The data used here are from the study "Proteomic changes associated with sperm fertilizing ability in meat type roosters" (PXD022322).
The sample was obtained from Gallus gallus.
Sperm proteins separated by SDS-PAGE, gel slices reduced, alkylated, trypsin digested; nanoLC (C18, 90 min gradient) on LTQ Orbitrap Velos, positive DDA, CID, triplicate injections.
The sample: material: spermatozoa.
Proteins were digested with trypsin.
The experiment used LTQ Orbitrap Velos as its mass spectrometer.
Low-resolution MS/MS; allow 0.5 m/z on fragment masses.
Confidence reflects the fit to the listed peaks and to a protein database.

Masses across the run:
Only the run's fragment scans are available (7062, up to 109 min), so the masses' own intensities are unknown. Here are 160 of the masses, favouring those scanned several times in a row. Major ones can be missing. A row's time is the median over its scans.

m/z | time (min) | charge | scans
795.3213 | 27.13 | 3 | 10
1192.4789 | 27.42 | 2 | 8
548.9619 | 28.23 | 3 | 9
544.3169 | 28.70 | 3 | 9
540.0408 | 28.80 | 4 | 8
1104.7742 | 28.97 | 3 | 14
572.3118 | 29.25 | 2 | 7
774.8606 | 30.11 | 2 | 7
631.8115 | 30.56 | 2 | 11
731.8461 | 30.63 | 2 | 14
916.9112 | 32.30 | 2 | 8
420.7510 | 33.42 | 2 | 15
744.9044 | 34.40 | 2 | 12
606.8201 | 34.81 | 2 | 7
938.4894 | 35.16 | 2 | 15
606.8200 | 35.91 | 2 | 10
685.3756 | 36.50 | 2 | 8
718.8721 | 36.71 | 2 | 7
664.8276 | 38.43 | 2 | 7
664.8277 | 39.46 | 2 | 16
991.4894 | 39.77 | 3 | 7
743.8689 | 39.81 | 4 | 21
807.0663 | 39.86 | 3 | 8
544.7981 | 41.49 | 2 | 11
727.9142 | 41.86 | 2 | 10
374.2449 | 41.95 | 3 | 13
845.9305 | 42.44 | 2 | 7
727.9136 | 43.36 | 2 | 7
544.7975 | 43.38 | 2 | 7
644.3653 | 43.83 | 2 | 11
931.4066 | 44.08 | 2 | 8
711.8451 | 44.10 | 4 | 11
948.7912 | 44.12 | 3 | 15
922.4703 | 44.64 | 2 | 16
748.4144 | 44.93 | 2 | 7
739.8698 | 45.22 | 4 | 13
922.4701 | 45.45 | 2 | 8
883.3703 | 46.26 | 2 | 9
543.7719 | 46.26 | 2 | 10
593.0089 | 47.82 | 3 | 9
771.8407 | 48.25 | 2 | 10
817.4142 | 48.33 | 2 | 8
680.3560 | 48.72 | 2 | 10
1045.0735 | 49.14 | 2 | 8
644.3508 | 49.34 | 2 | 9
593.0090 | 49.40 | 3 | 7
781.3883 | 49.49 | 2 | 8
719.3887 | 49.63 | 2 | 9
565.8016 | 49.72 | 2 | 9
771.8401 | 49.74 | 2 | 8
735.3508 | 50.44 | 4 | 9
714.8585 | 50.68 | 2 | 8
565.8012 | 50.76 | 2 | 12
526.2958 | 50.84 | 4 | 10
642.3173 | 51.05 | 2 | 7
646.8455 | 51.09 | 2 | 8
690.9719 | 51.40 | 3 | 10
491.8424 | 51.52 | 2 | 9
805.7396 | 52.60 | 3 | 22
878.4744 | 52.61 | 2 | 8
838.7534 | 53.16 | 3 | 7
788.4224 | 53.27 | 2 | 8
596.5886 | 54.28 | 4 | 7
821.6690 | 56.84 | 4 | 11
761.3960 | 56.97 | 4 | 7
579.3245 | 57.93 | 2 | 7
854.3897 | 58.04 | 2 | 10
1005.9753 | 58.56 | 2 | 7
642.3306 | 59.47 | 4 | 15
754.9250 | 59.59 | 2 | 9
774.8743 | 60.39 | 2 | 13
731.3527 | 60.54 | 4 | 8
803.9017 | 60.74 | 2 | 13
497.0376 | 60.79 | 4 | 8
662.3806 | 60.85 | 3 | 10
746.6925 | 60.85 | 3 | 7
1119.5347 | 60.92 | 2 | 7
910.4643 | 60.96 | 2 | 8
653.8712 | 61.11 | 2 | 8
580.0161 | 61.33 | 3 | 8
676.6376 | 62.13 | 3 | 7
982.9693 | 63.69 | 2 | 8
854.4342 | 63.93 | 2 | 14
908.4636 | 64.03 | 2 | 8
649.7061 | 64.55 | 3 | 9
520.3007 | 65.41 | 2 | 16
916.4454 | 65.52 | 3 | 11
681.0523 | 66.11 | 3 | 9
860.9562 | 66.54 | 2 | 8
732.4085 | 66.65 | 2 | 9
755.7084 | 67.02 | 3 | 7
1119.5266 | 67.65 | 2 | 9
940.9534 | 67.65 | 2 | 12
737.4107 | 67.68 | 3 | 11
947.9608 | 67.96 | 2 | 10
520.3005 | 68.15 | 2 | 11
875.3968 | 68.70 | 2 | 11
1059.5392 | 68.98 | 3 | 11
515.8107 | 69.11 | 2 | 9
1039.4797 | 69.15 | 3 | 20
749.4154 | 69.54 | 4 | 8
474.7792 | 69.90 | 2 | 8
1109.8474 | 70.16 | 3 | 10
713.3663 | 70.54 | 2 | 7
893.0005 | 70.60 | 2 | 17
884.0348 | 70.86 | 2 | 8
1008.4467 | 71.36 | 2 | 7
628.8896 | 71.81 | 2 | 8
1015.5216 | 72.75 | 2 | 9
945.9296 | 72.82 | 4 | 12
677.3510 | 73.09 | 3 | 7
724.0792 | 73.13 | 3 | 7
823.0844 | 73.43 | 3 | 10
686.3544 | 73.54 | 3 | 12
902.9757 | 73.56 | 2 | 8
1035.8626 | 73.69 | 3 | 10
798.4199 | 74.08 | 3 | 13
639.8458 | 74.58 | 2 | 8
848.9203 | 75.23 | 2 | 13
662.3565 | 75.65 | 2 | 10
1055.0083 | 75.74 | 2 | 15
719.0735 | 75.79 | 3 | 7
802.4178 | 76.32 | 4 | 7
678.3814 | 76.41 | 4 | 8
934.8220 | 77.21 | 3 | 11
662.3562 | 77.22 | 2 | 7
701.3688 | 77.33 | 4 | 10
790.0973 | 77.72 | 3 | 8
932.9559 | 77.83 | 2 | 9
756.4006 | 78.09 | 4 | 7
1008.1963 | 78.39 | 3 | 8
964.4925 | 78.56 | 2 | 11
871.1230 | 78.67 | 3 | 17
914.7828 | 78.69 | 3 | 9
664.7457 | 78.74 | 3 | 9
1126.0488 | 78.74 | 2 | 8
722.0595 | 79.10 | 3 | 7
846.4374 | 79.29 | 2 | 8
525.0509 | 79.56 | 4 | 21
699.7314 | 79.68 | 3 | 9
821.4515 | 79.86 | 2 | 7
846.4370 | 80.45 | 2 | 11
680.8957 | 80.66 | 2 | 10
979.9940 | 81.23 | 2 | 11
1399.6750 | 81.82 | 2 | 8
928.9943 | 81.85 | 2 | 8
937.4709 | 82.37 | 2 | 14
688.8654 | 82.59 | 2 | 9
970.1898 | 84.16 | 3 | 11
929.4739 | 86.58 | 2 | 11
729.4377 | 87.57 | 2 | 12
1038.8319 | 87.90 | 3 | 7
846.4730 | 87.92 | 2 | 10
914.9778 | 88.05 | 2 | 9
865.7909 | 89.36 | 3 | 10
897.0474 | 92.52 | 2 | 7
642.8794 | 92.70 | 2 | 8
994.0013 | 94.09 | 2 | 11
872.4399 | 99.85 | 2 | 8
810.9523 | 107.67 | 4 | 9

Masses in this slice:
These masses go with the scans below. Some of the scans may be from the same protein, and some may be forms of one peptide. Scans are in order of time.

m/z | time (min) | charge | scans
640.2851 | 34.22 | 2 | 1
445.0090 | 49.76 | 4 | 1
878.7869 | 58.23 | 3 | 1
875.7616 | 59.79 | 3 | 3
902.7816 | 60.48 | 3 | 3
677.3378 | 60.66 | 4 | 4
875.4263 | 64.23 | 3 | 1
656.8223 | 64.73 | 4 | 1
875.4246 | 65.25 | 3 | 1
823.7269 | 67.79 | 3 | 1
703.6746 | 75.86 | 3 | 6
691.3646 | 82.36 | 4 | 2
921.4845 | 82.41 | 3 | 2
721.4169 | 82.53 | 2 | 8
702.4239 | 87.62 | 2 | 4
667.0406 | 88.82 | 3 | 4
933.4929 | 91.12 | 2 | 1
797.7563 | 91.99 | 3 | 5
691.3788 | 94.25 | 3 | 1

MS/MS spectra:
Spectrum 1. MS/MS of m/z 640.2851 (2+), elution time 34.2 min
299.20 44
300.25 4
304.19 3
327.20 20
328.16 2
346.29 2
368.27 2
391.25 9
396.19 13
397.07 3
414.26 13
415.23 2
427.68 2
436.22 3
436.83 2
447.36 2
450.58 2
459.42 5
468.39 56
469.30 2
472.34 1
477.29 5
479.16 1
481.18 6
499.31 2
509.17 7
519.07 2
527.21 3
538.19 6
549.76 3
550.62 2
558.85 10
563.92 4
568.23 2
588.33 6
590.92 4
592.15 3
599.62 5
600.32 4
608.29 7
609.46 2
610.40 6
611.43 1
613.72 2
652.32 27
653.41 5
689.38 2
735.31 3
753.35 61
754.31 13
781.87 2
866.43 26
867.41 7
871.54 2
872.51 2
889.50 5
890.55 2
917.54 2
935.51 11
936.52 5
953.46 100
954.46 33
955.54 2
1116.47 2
Leading candidate: YYSLTNM(ox)SER
Confidence: 0.99
Protein: Creatine kinase S-type, mitochondrial (CKMT2, P11009)
Ion assignments: {"299.20": "a2", "304.19": "y2", "327.20": "b2", "391.25": "y3", "396.19": "b3-H2O", "397.07": "b3-H2O 13C", "414.26": "b3", "415.23": "b3 13C", "468.39": "y8-H2O(2+)", "477.29": "y8(2+)", "499.31": "a4", "527.21": "b4", "538.19": "y4", "558.85": "y9(2+)", "600.32": "a5", "610.40": "b5-H2O", "611.43": "b5-H2O 13C", "652.32": "y5", "653.41": "y5 13C", "735.31": "y6-H2O", "753.35": "y6", "754.31": "y6 13C", "866.43": "y7", "867.41": "y7 13C", "889.50": "b7", "890.55": "b7 13C", "935.51": "y8-H2O", "953.46": "y8", "954.46": "y8 13C"}

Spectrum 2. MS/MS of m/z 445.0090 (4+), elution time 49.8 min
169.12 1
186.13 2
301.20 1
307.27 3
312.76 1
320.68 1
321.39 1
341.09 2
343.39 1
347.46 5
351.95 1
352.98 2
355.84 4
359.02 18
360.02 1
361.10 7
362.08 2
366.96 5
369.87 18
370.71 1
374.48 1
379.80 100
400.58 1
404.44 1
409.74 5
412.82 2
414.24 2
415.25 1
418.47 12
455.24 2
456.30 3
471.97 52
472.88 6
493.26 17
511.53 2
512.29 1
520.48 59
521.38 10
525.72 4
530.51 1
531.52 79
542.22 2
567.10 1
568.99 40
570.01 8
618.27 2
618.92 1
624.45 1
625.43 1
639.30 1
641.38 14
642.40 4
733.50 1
Leading candidate: GQDIKVPPPLPQFGRK
Confidence: 0.99
Protein: Creatine kinase S-type, mitochondrial (CKMT2, P11009)
Ion assignments: {"347.46": "y9(3+)", "366.96": "y6(2+)", "369.87": "b7(2+)", "379.80": "y10(3+)", "412.82": "y11(3+)", "418.47": "b8(2+)", "471.97": "y8(2+)", "493.26": "y13(3+)", "520.48": "y9(2+)", "531.52": "y14(3+)", "542.22": "b5", "568.99": "y10(2+)", "641.38": "b6", "642.40": "b6 13C"}

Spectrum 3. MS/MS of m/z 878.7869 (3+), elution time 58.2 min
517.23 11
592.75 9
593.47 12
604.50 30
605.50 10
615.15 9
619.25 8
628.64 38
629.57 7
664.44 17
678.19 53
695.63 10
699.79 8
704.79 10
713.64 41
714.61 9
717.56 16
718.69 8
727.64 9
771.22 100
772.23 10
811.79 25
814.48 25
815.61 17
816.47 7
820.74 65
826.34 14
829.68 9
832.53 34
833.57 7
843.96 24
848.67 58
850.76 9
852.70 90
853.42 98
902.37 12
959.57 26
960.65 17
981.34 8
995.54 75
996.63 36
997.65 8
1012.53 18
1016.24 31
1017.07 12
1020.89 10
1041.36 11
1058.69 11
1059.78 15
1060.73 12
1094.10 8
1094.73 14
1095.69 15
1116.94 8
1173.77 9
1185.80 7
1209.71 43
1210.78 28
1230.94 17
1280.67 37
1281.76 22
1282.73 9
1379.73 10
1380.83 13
Leading candidate: LQKRGTGGVDTAAVADVYDISNLDR
Confidence: 0.99
Protein: Creatine kinase S-type, mitochondrial (CKMT2, P11009)
Ion assignments: {"517.23": "y4", "604.50": "y5", "605.50": "y5 13C", "628.64": "b13(2+)", "678.19": "b14(2+)", "713.64": "b15(2+)", "717.56": "y6", "718.69": "y6 13C", "771.22": "b16(2+)", "814.48": "y7-H2O", "815.61": "y7-H2O 13C", "820.74": "b17(2+)", "832.53": "y7", "833.57": "y7 13C", "902.37": "b18(2+)", "959.57": "b19(2+)", "995.54": "y8", "996.63": "y8 13C", "1012.53": "b10", "1016.24": "b20(2+)", "1059.78": "b21(2+)", "1094.73": "y9", "1095.69": "b11-H2O", "1116.94": "b22(2+)", "1209.71": "y10", "1210.78": "y10 13C", "1230.94": "b24(2+)", "1280.67": "y11", "1281.76": "y11 13C", "1379.73": "y12"}

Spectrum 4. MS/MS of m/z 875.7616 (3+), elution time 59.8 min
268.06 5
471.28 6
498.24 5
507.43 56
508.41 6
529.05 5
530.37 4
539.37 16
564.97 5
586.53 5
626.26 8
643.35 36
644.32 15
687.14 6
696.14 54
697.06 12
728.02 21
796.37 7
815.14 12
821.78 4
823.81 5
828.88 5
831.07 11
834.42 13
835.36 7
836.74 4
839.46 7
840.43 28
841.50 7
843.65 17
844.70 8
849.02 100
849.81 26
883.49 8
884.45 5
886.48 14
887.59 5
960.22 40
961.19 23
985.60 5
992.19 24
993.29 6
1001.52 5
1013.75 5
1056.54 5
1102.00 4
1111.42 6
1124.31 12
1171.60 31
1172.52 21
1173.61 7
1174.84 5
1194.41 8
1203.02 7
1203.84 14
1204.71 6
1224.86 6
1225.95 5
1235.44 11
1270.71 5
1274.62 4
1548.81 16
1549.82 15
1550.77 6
Leading candidate: RGTGGVDTAAVADVYDISNLDRM(ox)GR
Confidence: 0.99
Protein: Creatine kinase S-type, mitochondrial (CKMT2, P11009)
Ion assignments: {"529.05": "b12(2+)", "539.37": "y9(2+)", "586.53": "b13(2+)", "626.26": "b7-NH3", "643.35": "b7", "644.32": "b7 13C", "728.02": "y12(2+)", "886.48": "b10", "887.59": "b10 13C", "985.60": "b11", "992.19": "y18(2+)", "1056.54": "b12", "1124.31": "b22(2+)", "1171.60": "b13", "1172.52": "b13 13C", "1235.44": "y24(2+)", "1270.71": "b14", "1548.81": "b16", "1549.82": "b16 13C"}

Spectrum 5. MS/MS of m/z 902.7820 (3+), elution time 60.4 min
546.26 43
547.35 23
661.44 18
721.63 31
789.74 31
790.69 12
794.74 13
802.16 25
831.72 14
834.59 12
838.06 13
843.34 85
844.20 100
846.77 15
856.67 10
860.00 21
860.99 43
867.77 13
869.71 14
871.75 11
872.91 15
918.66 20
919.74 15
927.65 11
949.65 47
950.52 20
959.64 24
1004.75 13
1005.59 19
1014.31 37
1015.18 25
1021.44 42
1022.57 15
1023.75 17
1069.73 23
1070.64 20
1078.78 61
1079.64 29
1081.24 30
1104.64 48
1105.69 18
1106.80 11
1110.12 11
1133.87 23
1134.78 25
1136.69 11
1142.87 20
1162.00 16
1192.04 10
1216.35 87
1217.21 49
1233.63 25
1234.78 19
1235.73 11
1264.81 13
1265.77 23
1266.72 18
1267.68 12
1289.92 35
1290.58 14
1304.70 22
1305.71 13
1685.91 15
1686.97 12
Leading candidate: KFFQEEVLPFHAEWEKDGQVSR
Confidence: 0.99
Protein: Long-chain specific acyl-CoA dehydrogenase, mitochondrial (RCJMB04_19o8, Q5ZJ93)
Ion assignments: {"546.26": "y5", "661.44": "y6", "721.63": "y12(2+)", "789.74": "y7", "790.69": "y7 13C", "802.16": "b13(2+)", "834.59": "y14-H2O(2+)", "843.34": "y14(2+)", "918.66": "y8", "919.74": "y8 13C", "949.65": "y16(2+)", "959.64": "b15(2+)", "1014.31": "y17(2+)", "1021.44": "b8", "1022.57": "b8 13C", "1023.75": "b16(2+)", "1069.73": "y18-H2O(2+)", "1078.78": "y18(2+)", "1081.24": "b17(2+)", "1104.64": "y9", "1105.69": "y9 13C", "1142.87": "y19(2+)", "1216.35": "y20(2+)", "1233.63": "y10", "1234.78": "y10 13C", "1265.77": "b10", "1289.92": "y21(2+)", "1304.70": "y11", "1305.71": "y11 13C", "1685.91": "y14", "1686.97": "y14 13C"}

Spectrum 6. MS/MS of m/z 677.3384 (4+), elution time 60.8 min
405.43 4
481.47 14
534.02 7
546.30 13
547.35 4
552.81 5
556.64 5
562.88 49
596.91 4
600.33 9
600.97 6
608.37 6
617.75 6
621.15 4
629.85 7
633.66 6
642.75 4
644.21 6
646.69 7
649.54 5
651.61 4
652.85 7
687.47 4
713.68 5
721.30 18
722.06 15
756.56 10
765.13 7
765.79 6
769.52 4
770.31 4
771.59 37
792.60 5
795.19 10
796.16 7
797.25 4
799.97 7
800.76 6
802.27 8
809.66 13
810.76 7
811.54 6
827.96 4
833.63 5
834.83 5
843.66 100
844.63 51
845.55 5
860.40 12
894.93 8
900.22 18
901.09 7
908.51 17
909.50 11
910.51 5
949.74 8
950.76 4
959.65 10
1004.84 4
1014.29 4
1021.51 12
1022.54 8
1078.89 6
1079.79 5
The same neutral mass as scan 5, in a different charge state and at about the same time. Shared peaks include scan 5's b8, b13(2+), b15(2+), y5, y14(2+) and y16(2+).
Leading candidate: KFFQEEVLPFHAEWEKDGQVSR
Confidence: 0.99
Protein: Long-chain specific acyl-CoA dehydrogenase, mitochondrial (RCJMB04_19o8, Q5ZJ93)
Ion assignments: {"481.47": "y12(3+)", "546.30": "y5", "547.35": "y5 13C", "562.88": "y14(3+)", "600.33": "y15(3+)", "652.85": "y11(2+)", "721.30": "y12(2+) or b17(3+)", "795.19": "y13(2+)", "802.27": "b13(2+)", "809.66": "b6", "810.76": "b6 13C", "843.66": "y14(2+)", "860.40": "y21(3+)", "900.22": "y15(2+)", "908.51": "b7", "909.50": "b7 13C", "949.74": "y16(2+)", "959.65": "b15(2+)", "1021.51": "b8", "1022.54": "b8 13C"}

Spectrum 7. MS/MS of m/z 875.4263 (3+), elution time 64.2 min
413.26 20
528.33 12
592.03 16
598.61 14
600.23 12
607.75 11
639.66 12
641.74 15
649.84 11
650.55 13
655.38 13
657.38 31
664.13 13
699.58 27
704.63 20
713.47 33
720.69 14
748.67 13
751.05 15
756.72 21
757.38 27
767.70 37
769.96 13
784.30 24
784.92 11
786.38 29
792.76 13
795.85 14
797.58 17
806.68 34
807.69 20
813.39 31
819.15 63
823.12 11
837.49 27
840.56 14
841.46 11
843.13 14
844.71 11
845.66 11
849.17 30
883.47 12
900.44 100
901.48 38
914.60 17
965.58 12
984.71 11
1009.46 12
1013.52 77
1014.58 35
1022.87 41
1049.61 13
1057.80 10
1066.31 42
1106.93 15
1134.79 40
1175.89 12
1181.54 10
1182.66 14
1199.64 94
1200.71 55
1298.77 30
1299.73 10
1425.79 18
Leading candidate: GIWHNNDKTFLVWINEEDHTR
Confidence: 0.99
Protein: Creatine kinase S-type, mitochondrial (CKMT2, P11009)
Ion assignments: {"413.26": "y3", "528.33": "y4", "649.84": "y10(2+)", "657.38": "y5", "664.13": "b11(2+)", "704.63": "b12-H2O(2+)", "713.47": "b12(2+)", "786.38": "y6", "797.58": "b13-H2O(2+)", "806.68": "b13(2+)", "819.15": "y19(3+)", "837.49": "b7", "900.44": "y7", "901.48": "y7 13C", "965.58": "b8", "984.71": "b16(2+)", "1013.52": "y8", "1014.58": "y8 13C", "1066.31": "y17(2+)", "1106.93": "b18(2+)", "1134.79": "y18(2+)", "1199.64": "y9", "1200.71": "y9 13C", "1298.77": "y10", "1299.73": "y10 13C", "1425.79": "b12"}

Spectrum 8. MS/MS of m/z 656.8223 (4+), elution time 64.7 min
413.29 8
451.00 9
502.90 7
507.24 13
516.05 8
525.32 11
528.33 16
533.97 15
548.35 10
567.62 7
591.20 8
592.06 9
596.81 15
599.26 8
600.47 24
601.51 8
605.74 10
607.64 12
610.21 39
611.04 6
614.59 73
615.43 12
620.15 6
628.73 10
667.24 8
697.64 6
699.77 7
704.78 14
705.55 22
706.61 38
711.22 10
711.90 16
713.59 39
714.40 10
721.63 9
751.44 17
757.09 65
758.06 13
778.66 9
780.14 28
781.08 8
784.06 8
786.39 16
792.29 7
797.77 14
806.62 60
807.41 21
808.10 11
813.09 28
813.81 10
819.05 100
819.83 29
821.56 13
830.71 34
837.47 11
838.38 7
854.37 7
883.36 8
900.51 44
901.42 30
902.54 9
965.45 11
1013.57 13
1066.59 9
The same neutral mass as scan 7, at another charge and at about the same time. Shared peaks include that scan's b12(2+), b13(2+), y3, y4, y6, y7, y8 and y19(3+).
Leading candidate: GIWHNNDKTFLVWINEEDHTR
Confidence: 0.99
Protein: Creatine kinase S-type, mitochondrial (CKMT2, P11009)
Ion assignments: {"413.29": "y3", "451.00": "y7(2+)", "528.33": "y4", "533.97": "b9(2+)", "600.47": "y9(2+)", "607.64": "b10(2+)", "697.64": "y11-H2O(2+)", "706.61": "y11(2+)", "713.59": "b12(2+)", "757.09": "y18(3+)", "780.14": "y12(2+)", "784.06": "b19(3+)", "786.39": "y6", "806.62": "b13(2+)", "819.05": "y19(3+)", "830.71": "y13(2+)", "837.47": "b7", "838.38": "b7 13C", "900.51": "y7", "901.42": "y7 13C", "965.45": "b8", "1013.57": "y8", "1066.59": "b9"}

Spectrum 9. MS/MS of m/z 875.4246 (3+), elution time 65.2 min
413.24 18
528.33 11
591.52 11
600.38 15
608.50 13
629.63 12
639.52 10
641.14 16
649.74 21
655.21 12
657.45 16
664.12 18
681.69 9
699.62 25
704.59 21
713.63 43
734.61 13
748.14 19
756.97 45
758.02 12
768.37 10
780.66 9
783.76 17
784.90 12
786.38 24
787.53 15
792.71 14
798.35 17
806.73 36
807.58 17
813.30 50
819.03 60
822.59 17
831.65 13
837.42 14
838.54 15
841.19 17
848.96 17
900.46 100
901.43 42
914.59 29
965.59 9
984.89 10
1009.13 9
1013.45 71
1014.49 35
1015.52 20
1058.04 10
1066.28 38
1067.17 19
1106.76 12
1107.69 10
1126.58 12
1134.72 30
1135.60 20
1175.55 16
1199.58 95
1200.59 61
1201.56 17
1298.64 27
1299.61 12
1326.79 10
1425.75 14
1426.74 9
Same precursor as scan 7. Recurring here: scan 7's y7, y8, y9, y10, y10(2+), y17(2+), y18(2+) and y19(3+).
Leading candidate: GIWHNNDKTFLVWINEEDHTR
Confidence: 0.99
Protein: Creatine kinase S-type, mitochondrial (CKMT2, P11009)
Ion assignments: {"413.24": "y3", "528.33": "y4", "600.38": "y9(2+)", "649.74": "y10(2+)", "657.45": "y5", "664.12": "b11(2+)", "713.63": "b12(2+)", "756.97": "y18(3+)", "768.37": "y6-H2O", "786.38": "y6", "787.53": "y6 13C", "806.73": "b13(2+)", "819.03": "y19(3+)", "837.42": "b7", "900.46": "y7", "901.43": "y7 13C", "965.59": "b8", "1009.13": "y16(2+)", "1013.45": "y8", "1014.49": "y8 13C", "1066.28": "y17(2+)", "1106.76": "b18(2+)", "1134.72": "y18(2+)", "1175.55": "b19(2+)", "1199.58": "y9", "1200.59": "y9 13C", "1298.64": "y10", "1299.61": "y10 13C", "1326.79": "b11", "1425.75": "b12", "1426.74": "b12 13C"}

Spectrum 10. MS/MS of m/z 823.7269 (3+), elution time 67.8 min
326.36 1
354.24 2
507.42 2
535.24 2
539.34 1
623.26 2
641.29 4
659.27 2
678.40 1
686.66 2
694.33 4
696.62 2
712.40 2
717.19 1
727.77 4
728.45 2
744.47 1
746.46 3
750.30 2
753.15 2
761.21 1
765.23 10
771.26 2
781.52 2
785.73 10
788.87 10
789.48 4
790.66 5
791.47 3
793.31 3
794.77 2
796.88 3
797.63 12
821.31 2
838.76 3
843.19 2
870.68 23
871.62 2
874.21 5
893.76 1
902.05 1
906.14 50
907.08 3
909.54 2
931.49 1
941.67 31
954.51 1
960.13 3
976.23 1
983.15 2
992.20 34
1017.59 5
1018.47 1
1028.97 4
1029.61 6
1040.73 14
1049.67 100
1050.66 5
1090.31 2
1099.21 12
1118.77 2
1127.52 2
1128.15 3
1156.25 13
Leading candidate: GTGGVDTAAVADVYDISNLDRM(ox)GR
Confidence: 0.99
Protein: Creatine kinase S-type, mitochondrial (CKMT2, P11009)
Ion assignments: {"354.24": "b5-H2O", "641.29": "b8-H2O", "727.77": "y12(2+)", "765.23": "y22-H2O(3+)", "785.73": "y13(2+)", "796.88": "b17(2+)", "870.68": "y15(2+)", "906.14": "y16(2+)", "941.67": "y17(2+)", "992.20": "y18(2+)", "1040.73": "y19-H2O(2+)", "1049.67": "y19(2+)", "1099.21": "y20(2+)", "1127.52": "y21(2+)", "1156.25": "y22(2+)"}

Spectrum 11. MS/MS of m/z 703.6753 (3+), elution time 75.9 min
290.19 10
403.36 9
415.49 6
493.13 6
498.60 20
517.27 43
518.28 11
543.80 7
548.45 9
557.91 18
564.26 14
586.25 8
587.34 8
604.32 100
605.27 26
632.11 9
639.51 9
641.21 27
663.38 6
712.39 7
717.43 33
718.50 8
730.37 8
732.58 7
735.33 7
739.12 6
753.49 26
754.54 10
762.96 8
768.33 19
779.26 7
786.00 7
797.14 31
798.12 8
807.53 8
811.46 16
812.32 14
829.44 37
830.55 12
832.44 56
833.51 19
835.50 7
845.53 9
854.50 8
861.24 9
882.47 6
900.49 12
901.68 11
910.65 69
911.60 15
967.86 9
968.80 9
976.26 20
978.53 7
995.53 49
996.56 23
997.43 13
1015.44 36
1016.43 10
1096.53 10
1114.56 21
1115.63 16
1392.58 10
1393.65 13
Relative to scan 3, the neutral mass is about 525.33 Da lighter. Recurring here: scan 3's y4, y5, y6, y7 and y8. Moved by the same mass, divided by the ion's charge: that scan's b14(2+) to 415.49 (b10(2+) here), b17(2+) to 557.91 (b13(2+) here), b18(2+) to 639.51 (b14(2+) here), b20(2+) to 753.49 (b16(2+) here), b21(2+) to 797.14 (b17(2+) here).
Leading candidate: GTGGVDTAAVADVYDISNLDR
Confidence: 0.99
Protein: Creatine kinase S-type, mitochondrial (CKMT2, P11009)
Ion assignments: {"290.19": "y2", "403.36": "y3", "415.49": "b10(2+)", "517.27": "y4", "518.28": "y4 13C", "557.91": "b13(2+)", "586.25": "y5-H2O", "587.34": "y5-NH3", "604.32": "y5", "639.51": "b14(2+)", "641.21": "b8-H2O or y11(2+)", "712.39": "b9-H2O", "717.43": "y6", "718.50": "y6 13C", "730.37": "b9", "753.49": "b16(2+)", "797.14": "b17(2+)", "811.46": "b10-H2O", "829.44": "b10", "830.55": "b10 13C", "832.44": "y7", "833.51": "y7 13C", "882.47": "b11-H2O", "900.49": "b11", "910.65": "b19(2+)", "976.26": "y19(2+)", "978.53": "y8-NH3", "995.53": "y8", "996.56": "y8 13C", "1015.44": "b12", "1016.43": "b12 13C", "1096.53": "b13-H2O", "1114.56": "b13", "1115.63": "b13 13C", "1392.58": "b15"}

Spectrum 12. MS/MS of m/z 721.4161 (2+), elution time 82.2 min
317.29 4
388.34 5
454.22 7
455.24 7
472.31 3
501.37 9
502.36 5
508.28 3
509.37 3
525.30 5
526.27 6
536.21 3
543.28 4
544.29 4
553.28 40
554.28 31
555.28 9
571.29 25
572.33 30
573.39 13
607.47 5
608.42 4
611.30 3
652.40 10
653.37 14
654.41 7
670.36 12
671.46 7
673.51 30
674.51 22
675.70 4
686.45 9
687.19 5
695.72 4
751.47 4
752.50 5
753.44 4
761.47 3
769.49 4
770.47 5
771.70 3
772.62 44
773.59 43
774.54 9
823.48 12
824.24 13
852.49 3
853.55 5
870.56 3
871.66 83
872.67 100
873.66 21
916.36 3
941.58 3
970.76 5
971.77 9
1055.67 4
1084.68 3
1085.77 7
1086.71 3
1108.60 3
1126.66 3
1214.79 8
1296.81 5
Leading candidate: EVENVVVTALAGLK
Confidence: 0.99
Protein: Creatine kinase S-type, mitochondrial (CKMT2, P11009)
Ion assignments: {"317.29": "y3", "388.34": "y4", "454.22": "b4-H2O", "472.31": "b4", "501.37": "y5", "543.28": "a5", "553.28": "b5-H2O", "571.29": "b5", "572.33": "y6", "573.39": "y6 13C", "607.47": "y12(2+)", "652.40": "b6-H2O", "653.37": "b6-NH3", "654.41": "b6-NH3 13C", "670.36": "b6", "673.51": "y7", "751.47": "b7-H2O", "752.50": "b7-NH3", "769.49": "b7", "772.62": "y8", "852.49": "b8-H2O", "870.56": "b8", "871.66": "y9", "941.58": "b9", "970.76": "y10", "1084.68": "y11", "1108.60": "b11-NH3"}

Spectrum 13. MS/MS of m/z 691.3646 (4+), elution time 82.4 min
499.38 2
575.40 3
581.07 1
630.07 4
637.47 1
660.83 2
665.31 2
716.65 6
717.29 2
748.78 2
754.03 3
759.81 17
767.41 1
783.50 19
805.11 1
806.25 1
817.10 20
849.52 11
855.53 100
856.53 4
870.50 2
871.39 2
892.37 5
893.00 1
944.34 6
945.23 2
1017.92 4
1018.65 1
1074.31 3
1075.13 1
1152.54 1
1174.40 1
Leading candidate: AQDTAELFFEDVRLPASALLGKENK
Confidence: 0.90
Protein: Long-chain specific acyl-CoA dehydrogenase, mitochondrial (RCJMB04_19o8, Q5ZJ93)
Ion assignments: {"499.38": "y14(3+)", "575.40": "y5", "716.65": "y19(3+)", "748.78": "y14(2+)", "759.81": "y20(3+)", "783.50": "y7-H2O or y21(3+)", "817.10": "y22(3+)", "849.52": "y23-H2O(3+) or y23-NH3(3+)", "855.53": "y23(3+) or y8-NH3", "944.34": "y17(2+)", "1017.92": "y18(2+)", "1074.31": "y19(2+)"}

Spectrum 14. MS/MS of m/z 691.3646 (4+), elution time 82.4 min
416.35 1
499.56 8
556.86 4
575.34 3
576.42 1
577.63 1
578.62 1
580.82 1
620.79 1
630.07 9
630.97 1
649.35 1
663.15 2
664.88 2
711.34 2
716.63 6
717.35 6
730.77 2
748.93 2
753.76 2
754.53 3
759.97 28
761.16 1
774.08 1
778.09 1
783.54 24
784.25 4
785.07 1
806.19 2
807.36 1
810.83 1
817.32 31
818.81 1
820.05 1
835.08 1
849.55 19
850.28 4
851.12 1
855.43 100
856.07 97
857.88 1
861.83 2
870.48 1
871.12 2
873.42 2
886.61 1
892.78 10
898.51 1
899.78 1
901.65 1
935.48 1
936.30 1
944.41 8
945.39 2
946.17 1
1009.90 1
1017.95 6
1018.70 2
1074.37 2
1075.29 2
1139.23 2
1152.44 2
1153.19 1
The same precursor as scan 13 and at about the same time. Recurring here: scan 13's y5, y14(3+), y17(2+), y18(2+) and y19(3+).
Leading candidate: AQDTAELFFEDVRLPASALLGKENK
Confidence: 0.99
Protein: Long-chain specific acyl-CoA dehydrogenase, mitochondrial (RCJMB04_19o8, Q5ZJ93)
Ion assignments: {"499.56": "y14(3+)", "575.34": "y5", "576.42": "y5 13C", "630.07": "y17(3+)", "716.63": "y19(3+)", "783.54": "y7-H2O or y21(3+)", "806.19": "y15(2+)", "849.55": "y23-H2O(3+) or y23-NH3(3+)", "855.43": "y23(3+)", "944.41": "y17(2+)", "1017.95": "y18(2+)", "1152.44": "b10"}

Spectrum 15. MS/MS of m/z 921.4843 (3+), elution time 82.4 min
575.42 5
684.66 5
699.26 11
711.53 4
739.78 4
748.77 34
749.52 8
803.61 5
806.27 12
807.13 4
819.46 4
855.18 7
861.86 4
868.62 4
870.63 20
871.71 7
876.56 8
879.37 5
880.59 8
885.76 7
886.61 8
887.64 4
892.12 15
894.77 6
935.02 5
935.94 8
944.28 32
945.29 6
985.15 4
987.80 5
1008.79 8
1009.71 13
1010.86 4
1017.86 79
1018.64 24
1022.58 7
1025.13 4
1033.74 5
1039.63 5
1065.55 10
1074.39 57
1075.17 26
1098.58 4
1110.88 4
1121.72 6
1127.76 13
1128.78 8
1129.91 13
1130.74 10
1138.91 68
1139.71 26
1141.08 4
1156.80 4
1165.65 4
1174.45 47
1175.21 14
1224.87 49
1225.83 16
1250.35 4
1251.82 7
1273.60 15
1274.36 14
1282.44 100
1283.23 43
The same neutral mass as scan 13, at another charge and at about the same time. Recurring here: scan 13's y5, y14(2+), y17(2+), y18(2+) and y19(2+).
Leading candidate: AQDTAELFFEDVRLPASALLGKENK
Confidence: 0.99
Protein: Long-chain specific acyl-CoA dehydrogenase, mitochondrial (RCJMB04_19o8, Q5ZJ93)
Ion assignments: {"575.42": "y5", "699.26": "y13(2+)", "748.77": "y14(2+)", "806.27": "y15(2+)", "870.63": "y16(2+)", "876.56": "b8", "944.28": "y17(2+)", "1008.79": "y18-H2O(2+)", "1017.86": "y18(2+)", "1074.39": "y19(2+)", "1127.76": "y11", "1128.78": "y11 13C", "1138.91": "y20(2+)", "1174.45": "y21(2+)", "1224.87": "y22(2+)", "1251.82": "b23(2+)", "1282.44": "y23(2+)"}

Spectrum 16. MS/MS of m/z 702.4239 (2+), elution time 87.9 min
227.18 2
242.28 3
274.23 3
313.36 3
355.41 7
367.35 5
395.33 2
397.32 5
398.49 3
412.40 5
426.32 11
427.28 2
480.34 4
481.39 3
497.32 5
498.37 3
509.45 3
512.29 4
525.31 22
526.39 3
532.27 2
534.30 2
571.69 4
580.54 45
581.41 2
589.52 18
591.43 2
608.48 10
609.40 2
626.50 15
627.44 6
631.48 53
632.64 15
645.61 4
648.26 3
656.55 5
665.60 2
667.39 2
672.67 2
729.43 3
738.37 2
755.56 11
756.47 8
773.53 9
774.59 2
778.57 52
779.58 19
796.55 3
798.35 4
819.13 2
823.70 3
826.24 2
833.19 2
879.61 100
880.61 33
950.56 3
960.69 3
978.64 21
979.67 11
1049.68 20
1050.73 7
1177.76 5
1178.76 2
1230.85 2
Leading candidate: LAKLYLEELRR
Confidence: 0.30
Protein: U3 small nucleolar RNA-interacting protein 2 (RRP9, A0A8V1AIT4), if the peptide is right
Ion assignments: {"426.32": "b4", "589.52": "b5", "978.64": "y7", "979.67": "y7 13C"}

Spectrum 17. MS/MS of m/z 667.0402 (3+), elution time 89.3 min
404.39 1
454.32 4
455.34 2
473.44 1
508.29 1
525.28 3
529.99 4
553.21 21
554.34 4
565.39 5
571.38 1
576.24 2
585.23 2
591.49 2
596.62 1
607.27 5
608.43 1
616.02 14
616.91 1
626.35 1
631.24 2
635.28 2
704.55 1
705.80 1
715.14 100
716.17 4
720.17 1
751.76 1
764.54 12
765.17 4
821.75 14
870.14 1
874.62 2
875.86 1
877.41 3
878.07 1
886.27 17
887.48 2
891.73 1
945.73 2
Leading candidate: EVENVVVTALAGLKGDLSGK
Confidence: 0.99
Protein: Creatine kinase S-type, mitochondrial (CKMT2, P11009)
Ion assignments: {"454.32": "b4-H2O", "529.99": "y11(2+)", "553.21": "b5-H2O", "565.39": "y12(2+)", "576.24": "y6", "616.02": "y13(2+)", "715.14": "y15(2+)", "764.54": "y16(2+)", "821.75": "y17(2+)", "886.27": "y18(2+)"}

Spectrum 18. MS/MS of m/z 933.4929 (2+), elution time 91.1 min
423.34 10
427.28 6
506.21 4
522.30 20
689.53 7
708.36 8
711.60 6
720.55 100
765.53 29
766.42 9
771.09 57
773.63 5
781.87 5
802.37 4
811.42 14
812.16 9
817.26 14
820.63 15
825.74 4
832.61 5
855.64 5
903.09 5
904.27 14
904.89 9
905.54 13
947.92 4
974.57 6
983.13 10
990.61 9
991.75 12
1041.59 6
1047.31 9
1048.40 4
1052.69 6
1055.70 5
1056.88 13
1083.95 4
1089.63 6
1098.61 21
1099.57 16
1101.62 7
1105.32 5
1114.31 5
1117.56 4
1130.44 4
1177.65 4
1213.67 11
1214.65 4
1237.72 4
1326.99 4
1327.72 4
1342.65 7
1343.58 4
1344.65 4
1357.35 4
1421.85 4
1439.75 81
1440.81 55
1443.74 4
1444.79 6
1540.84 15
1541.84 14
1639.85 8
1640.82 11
Leading candidate: IIVTPEDGIYGWVFTR
Confidence: 0.99
Protein: CN hydrolase domain-containing protein (LOC107056139, A0A8V0XW73)
Ion assignments: {"423.34": "y3", "427.28": "b4", "522.30": "y4", "708.36": "y5", "720.55": "y12(2+)", "765.53": "y6", "766.42": "y6 13C", "771.09": "y13(2+)", "820.63": "y14(2+)", "1041.59": "y8", "1098.61": "y9", "1099.57": "y9 13C", "1101.62": "b10", "1213.67": "y10", "1214.65": "y10 13C", "1327.72": "b12-NH3", "1342.65": "y11", "1343.58": "y11 13C", "1344.65": "b12", "1421.85": "y12-H2O", "1439.75": "y12", "1440.81": "y12 13C", "1443.74": "b13", "1540.84": "y13", "1541.84": "y13 13C", "1639.85": "y14"}

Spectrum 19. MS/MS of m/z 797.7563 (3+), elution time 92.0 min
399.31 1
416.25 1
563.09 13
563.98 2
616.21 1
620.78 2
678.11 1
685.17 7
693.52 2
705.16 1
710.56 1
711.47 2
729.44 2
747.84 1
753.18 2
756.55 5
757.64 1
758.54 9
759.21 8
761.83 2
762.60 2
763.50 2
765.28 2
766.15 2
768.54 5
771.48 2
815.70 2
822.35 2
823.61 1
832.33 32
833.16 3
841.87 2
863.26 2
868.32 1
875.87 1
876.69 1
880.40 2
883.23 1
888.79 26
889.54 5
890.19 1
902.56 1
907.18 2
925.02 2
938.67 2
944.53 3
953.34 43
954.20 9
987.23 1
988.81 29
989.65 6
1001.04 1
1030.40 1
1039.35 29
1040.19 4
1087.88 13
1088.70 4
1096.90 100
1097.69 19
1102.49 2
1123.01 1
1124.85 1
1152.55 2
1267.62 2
Relative to scan 13, this peptide measures about 371.18 Da lighter. Moved by the same mass, divided by the ion's charge: that scan's y14(2+) to 563.09 (y11(2+) here), y17(2+) to 758.54 (y14(2+) here), y18(2+) to 832.33 (y15(2+) here), y19(2+) to 888.79 (y16(2+) here).
Leading candidate: AQDTAELFFEDVRLPASALLGK
Confidence: 0.99
Protein: Long-chain specific acyl-CoA dehydrogenase, mitochondrial (RCJMB04_19o8, Q5ZJ93)
Ion assignments: {"563.09": "y11(2+)", "685.17": "y13(2+)", "756.55": "y8", "757.64": "y8 13C", "758.54": "y14(2+)", "761.83": "b13(2+)", "832.33": "y15(2+)", "888.79": "y16(2+)", "953.34": "y17(2+)", "988.81": "y18(2+)", "1039.35": "y19(2+)", "1087.88": "y20-H2O(2+) or y20-NH3(2+)", "1096.90": "y20(2+)", "1152.55": "b10"}

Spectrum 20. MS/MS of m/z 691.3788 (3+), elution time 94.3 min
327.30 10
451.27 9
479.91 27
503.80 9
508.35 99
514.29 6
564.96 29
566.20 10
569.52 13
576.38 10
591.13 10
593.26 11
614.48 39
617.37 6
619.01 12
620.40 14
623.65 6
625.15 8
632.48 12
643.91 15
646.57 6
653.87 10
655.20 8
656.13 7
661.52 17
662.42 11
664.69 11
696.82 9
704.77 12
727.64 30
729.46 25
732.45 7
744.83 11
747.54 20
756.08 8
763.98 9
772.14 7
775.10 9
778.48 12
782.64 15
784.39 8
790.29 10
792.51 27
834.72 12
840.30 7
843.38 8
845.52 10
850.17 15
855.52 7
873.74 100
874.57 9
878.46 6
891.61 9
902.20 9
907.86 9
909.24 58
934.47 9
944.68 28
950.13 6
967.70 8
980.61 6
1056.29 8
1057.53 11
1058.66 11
Leading candidate: (ac)-AAAAYELLVLGGGSGGLAGARR
Confidence: 0.90
Protein: Glutathione reductase (GSR, A0A8V0Y3H0)
Ion assignments: {"327.30": "b4", "451.27": "y10(2+)", "479.91": "y11(2+)", "508.35": "y12(2+)", "564.96": "y13(2+)", "614.48": "y14(2+)", "727.64": "y16(2+)", "732.45": "b7", "772.14": "b17(2+)", "845.52": "b8", "873.74": "y18(2+)", "909.24": "y19(2+)", "944.68": "y20(2+) or b9", "1057.53": "b10"}

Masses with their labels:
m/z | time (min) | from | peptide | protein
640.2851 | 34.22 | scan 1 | YYSLTNM(ox)SER | CKMT2
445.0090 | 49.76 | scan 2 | GQDIKVPPPLPQFGRK | CKMT2
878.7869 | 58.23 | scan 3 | LQKRGTGGVDTAAVADVYDISNLDR | CKMT2
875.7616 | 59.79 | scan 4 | RGTGGVDTAAVADVYDISNLDRM(ox)GR | CKMT2
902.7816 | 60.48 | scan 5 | KFFQEEVLPFHAEWEKDGQVSR | Long-chain specific acyl-CoA dehydrogenase, mitochondrial (Q5ZJ93)
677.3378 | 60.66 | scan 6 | KFFQEEVLPFHAEWEKDGQVSR | Long-chain specific acyl-CoA dehydrogenase, mitochondrial (Q5ZJ93)
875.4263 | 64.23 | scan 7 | GIWHNNDKTFLVWINEEDHTR | CKMT2
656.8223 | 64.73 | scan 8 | GIWHNNDKTFLVWINEEDHTR | CKMT2
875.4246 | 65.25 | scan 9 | GIWHNNDKTFLVWINEEDHTR | CKMT2
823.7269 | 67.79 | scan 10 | GTGGVDTAAVADVYDISNLDRM(ox)GR | CKMT2
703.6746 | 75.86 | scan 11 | GTGGVDTAAVADVYDISNLDR | CKMT2
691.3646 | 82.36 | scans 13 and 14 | AQDTAELFFEDVRLPASALLGKENK | Long-chain specific acyl-CoA dehydrogenase, mitochondrial (Q5ZJ93)
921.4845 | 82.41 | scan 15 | AQDTAELFFEDVRLPASALLGKENK | Long-chain specific acyl-CoA dehydrogenase, mitochondrial (Q5ZJ93)
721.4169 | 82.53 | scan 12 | EVENVVVTALAGLK | CKMT2
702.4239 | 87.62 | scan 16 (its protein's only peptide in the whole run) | LAKLYLEELRR (only a guess) | RRP9, if the peptide is right (rests on one peptide)
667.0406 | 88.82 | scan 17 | EVENVVVTALAGLKGDLSGK | CKMT2
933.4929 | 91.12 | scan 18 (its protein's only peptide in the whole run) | IIVTPEDGIYGWVFTR | CN hydrolase domain-containing protein (A0A8V0XW73) (rests on one peptide)
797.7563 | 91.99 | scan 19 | AQDTAELFFEDVRLPASALLGK | Long-chain specific acyl-CoA dehydrogenase, mitochondrial (Q5ZJ93)
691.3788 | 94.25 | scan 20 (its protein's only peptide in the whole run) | (ac)-AAAAYELLVLGGGSGGLAGARR | GSR (rests on one peptide)

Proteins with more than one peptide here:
- Scans 1, 2, 3, 4, 7, 8, 9, 10, 11, 12 and 17: 9 peptides of Creatine kinase S-type, mitochondrial (CKMT2, P11009). These scans cover residues 187-216, 250-270, 351-378 and 404-419 of its 419 residues.
- Scans 5, 6, 13, 14, 15 and 19: 3 peptides of Long-chain specific acyl-CoA dehydrogenase, mitochondrial (RCJMB04_19o8, Q5ZJ93). These scans cover residues 67-88 and 256-280 of its 431 residues.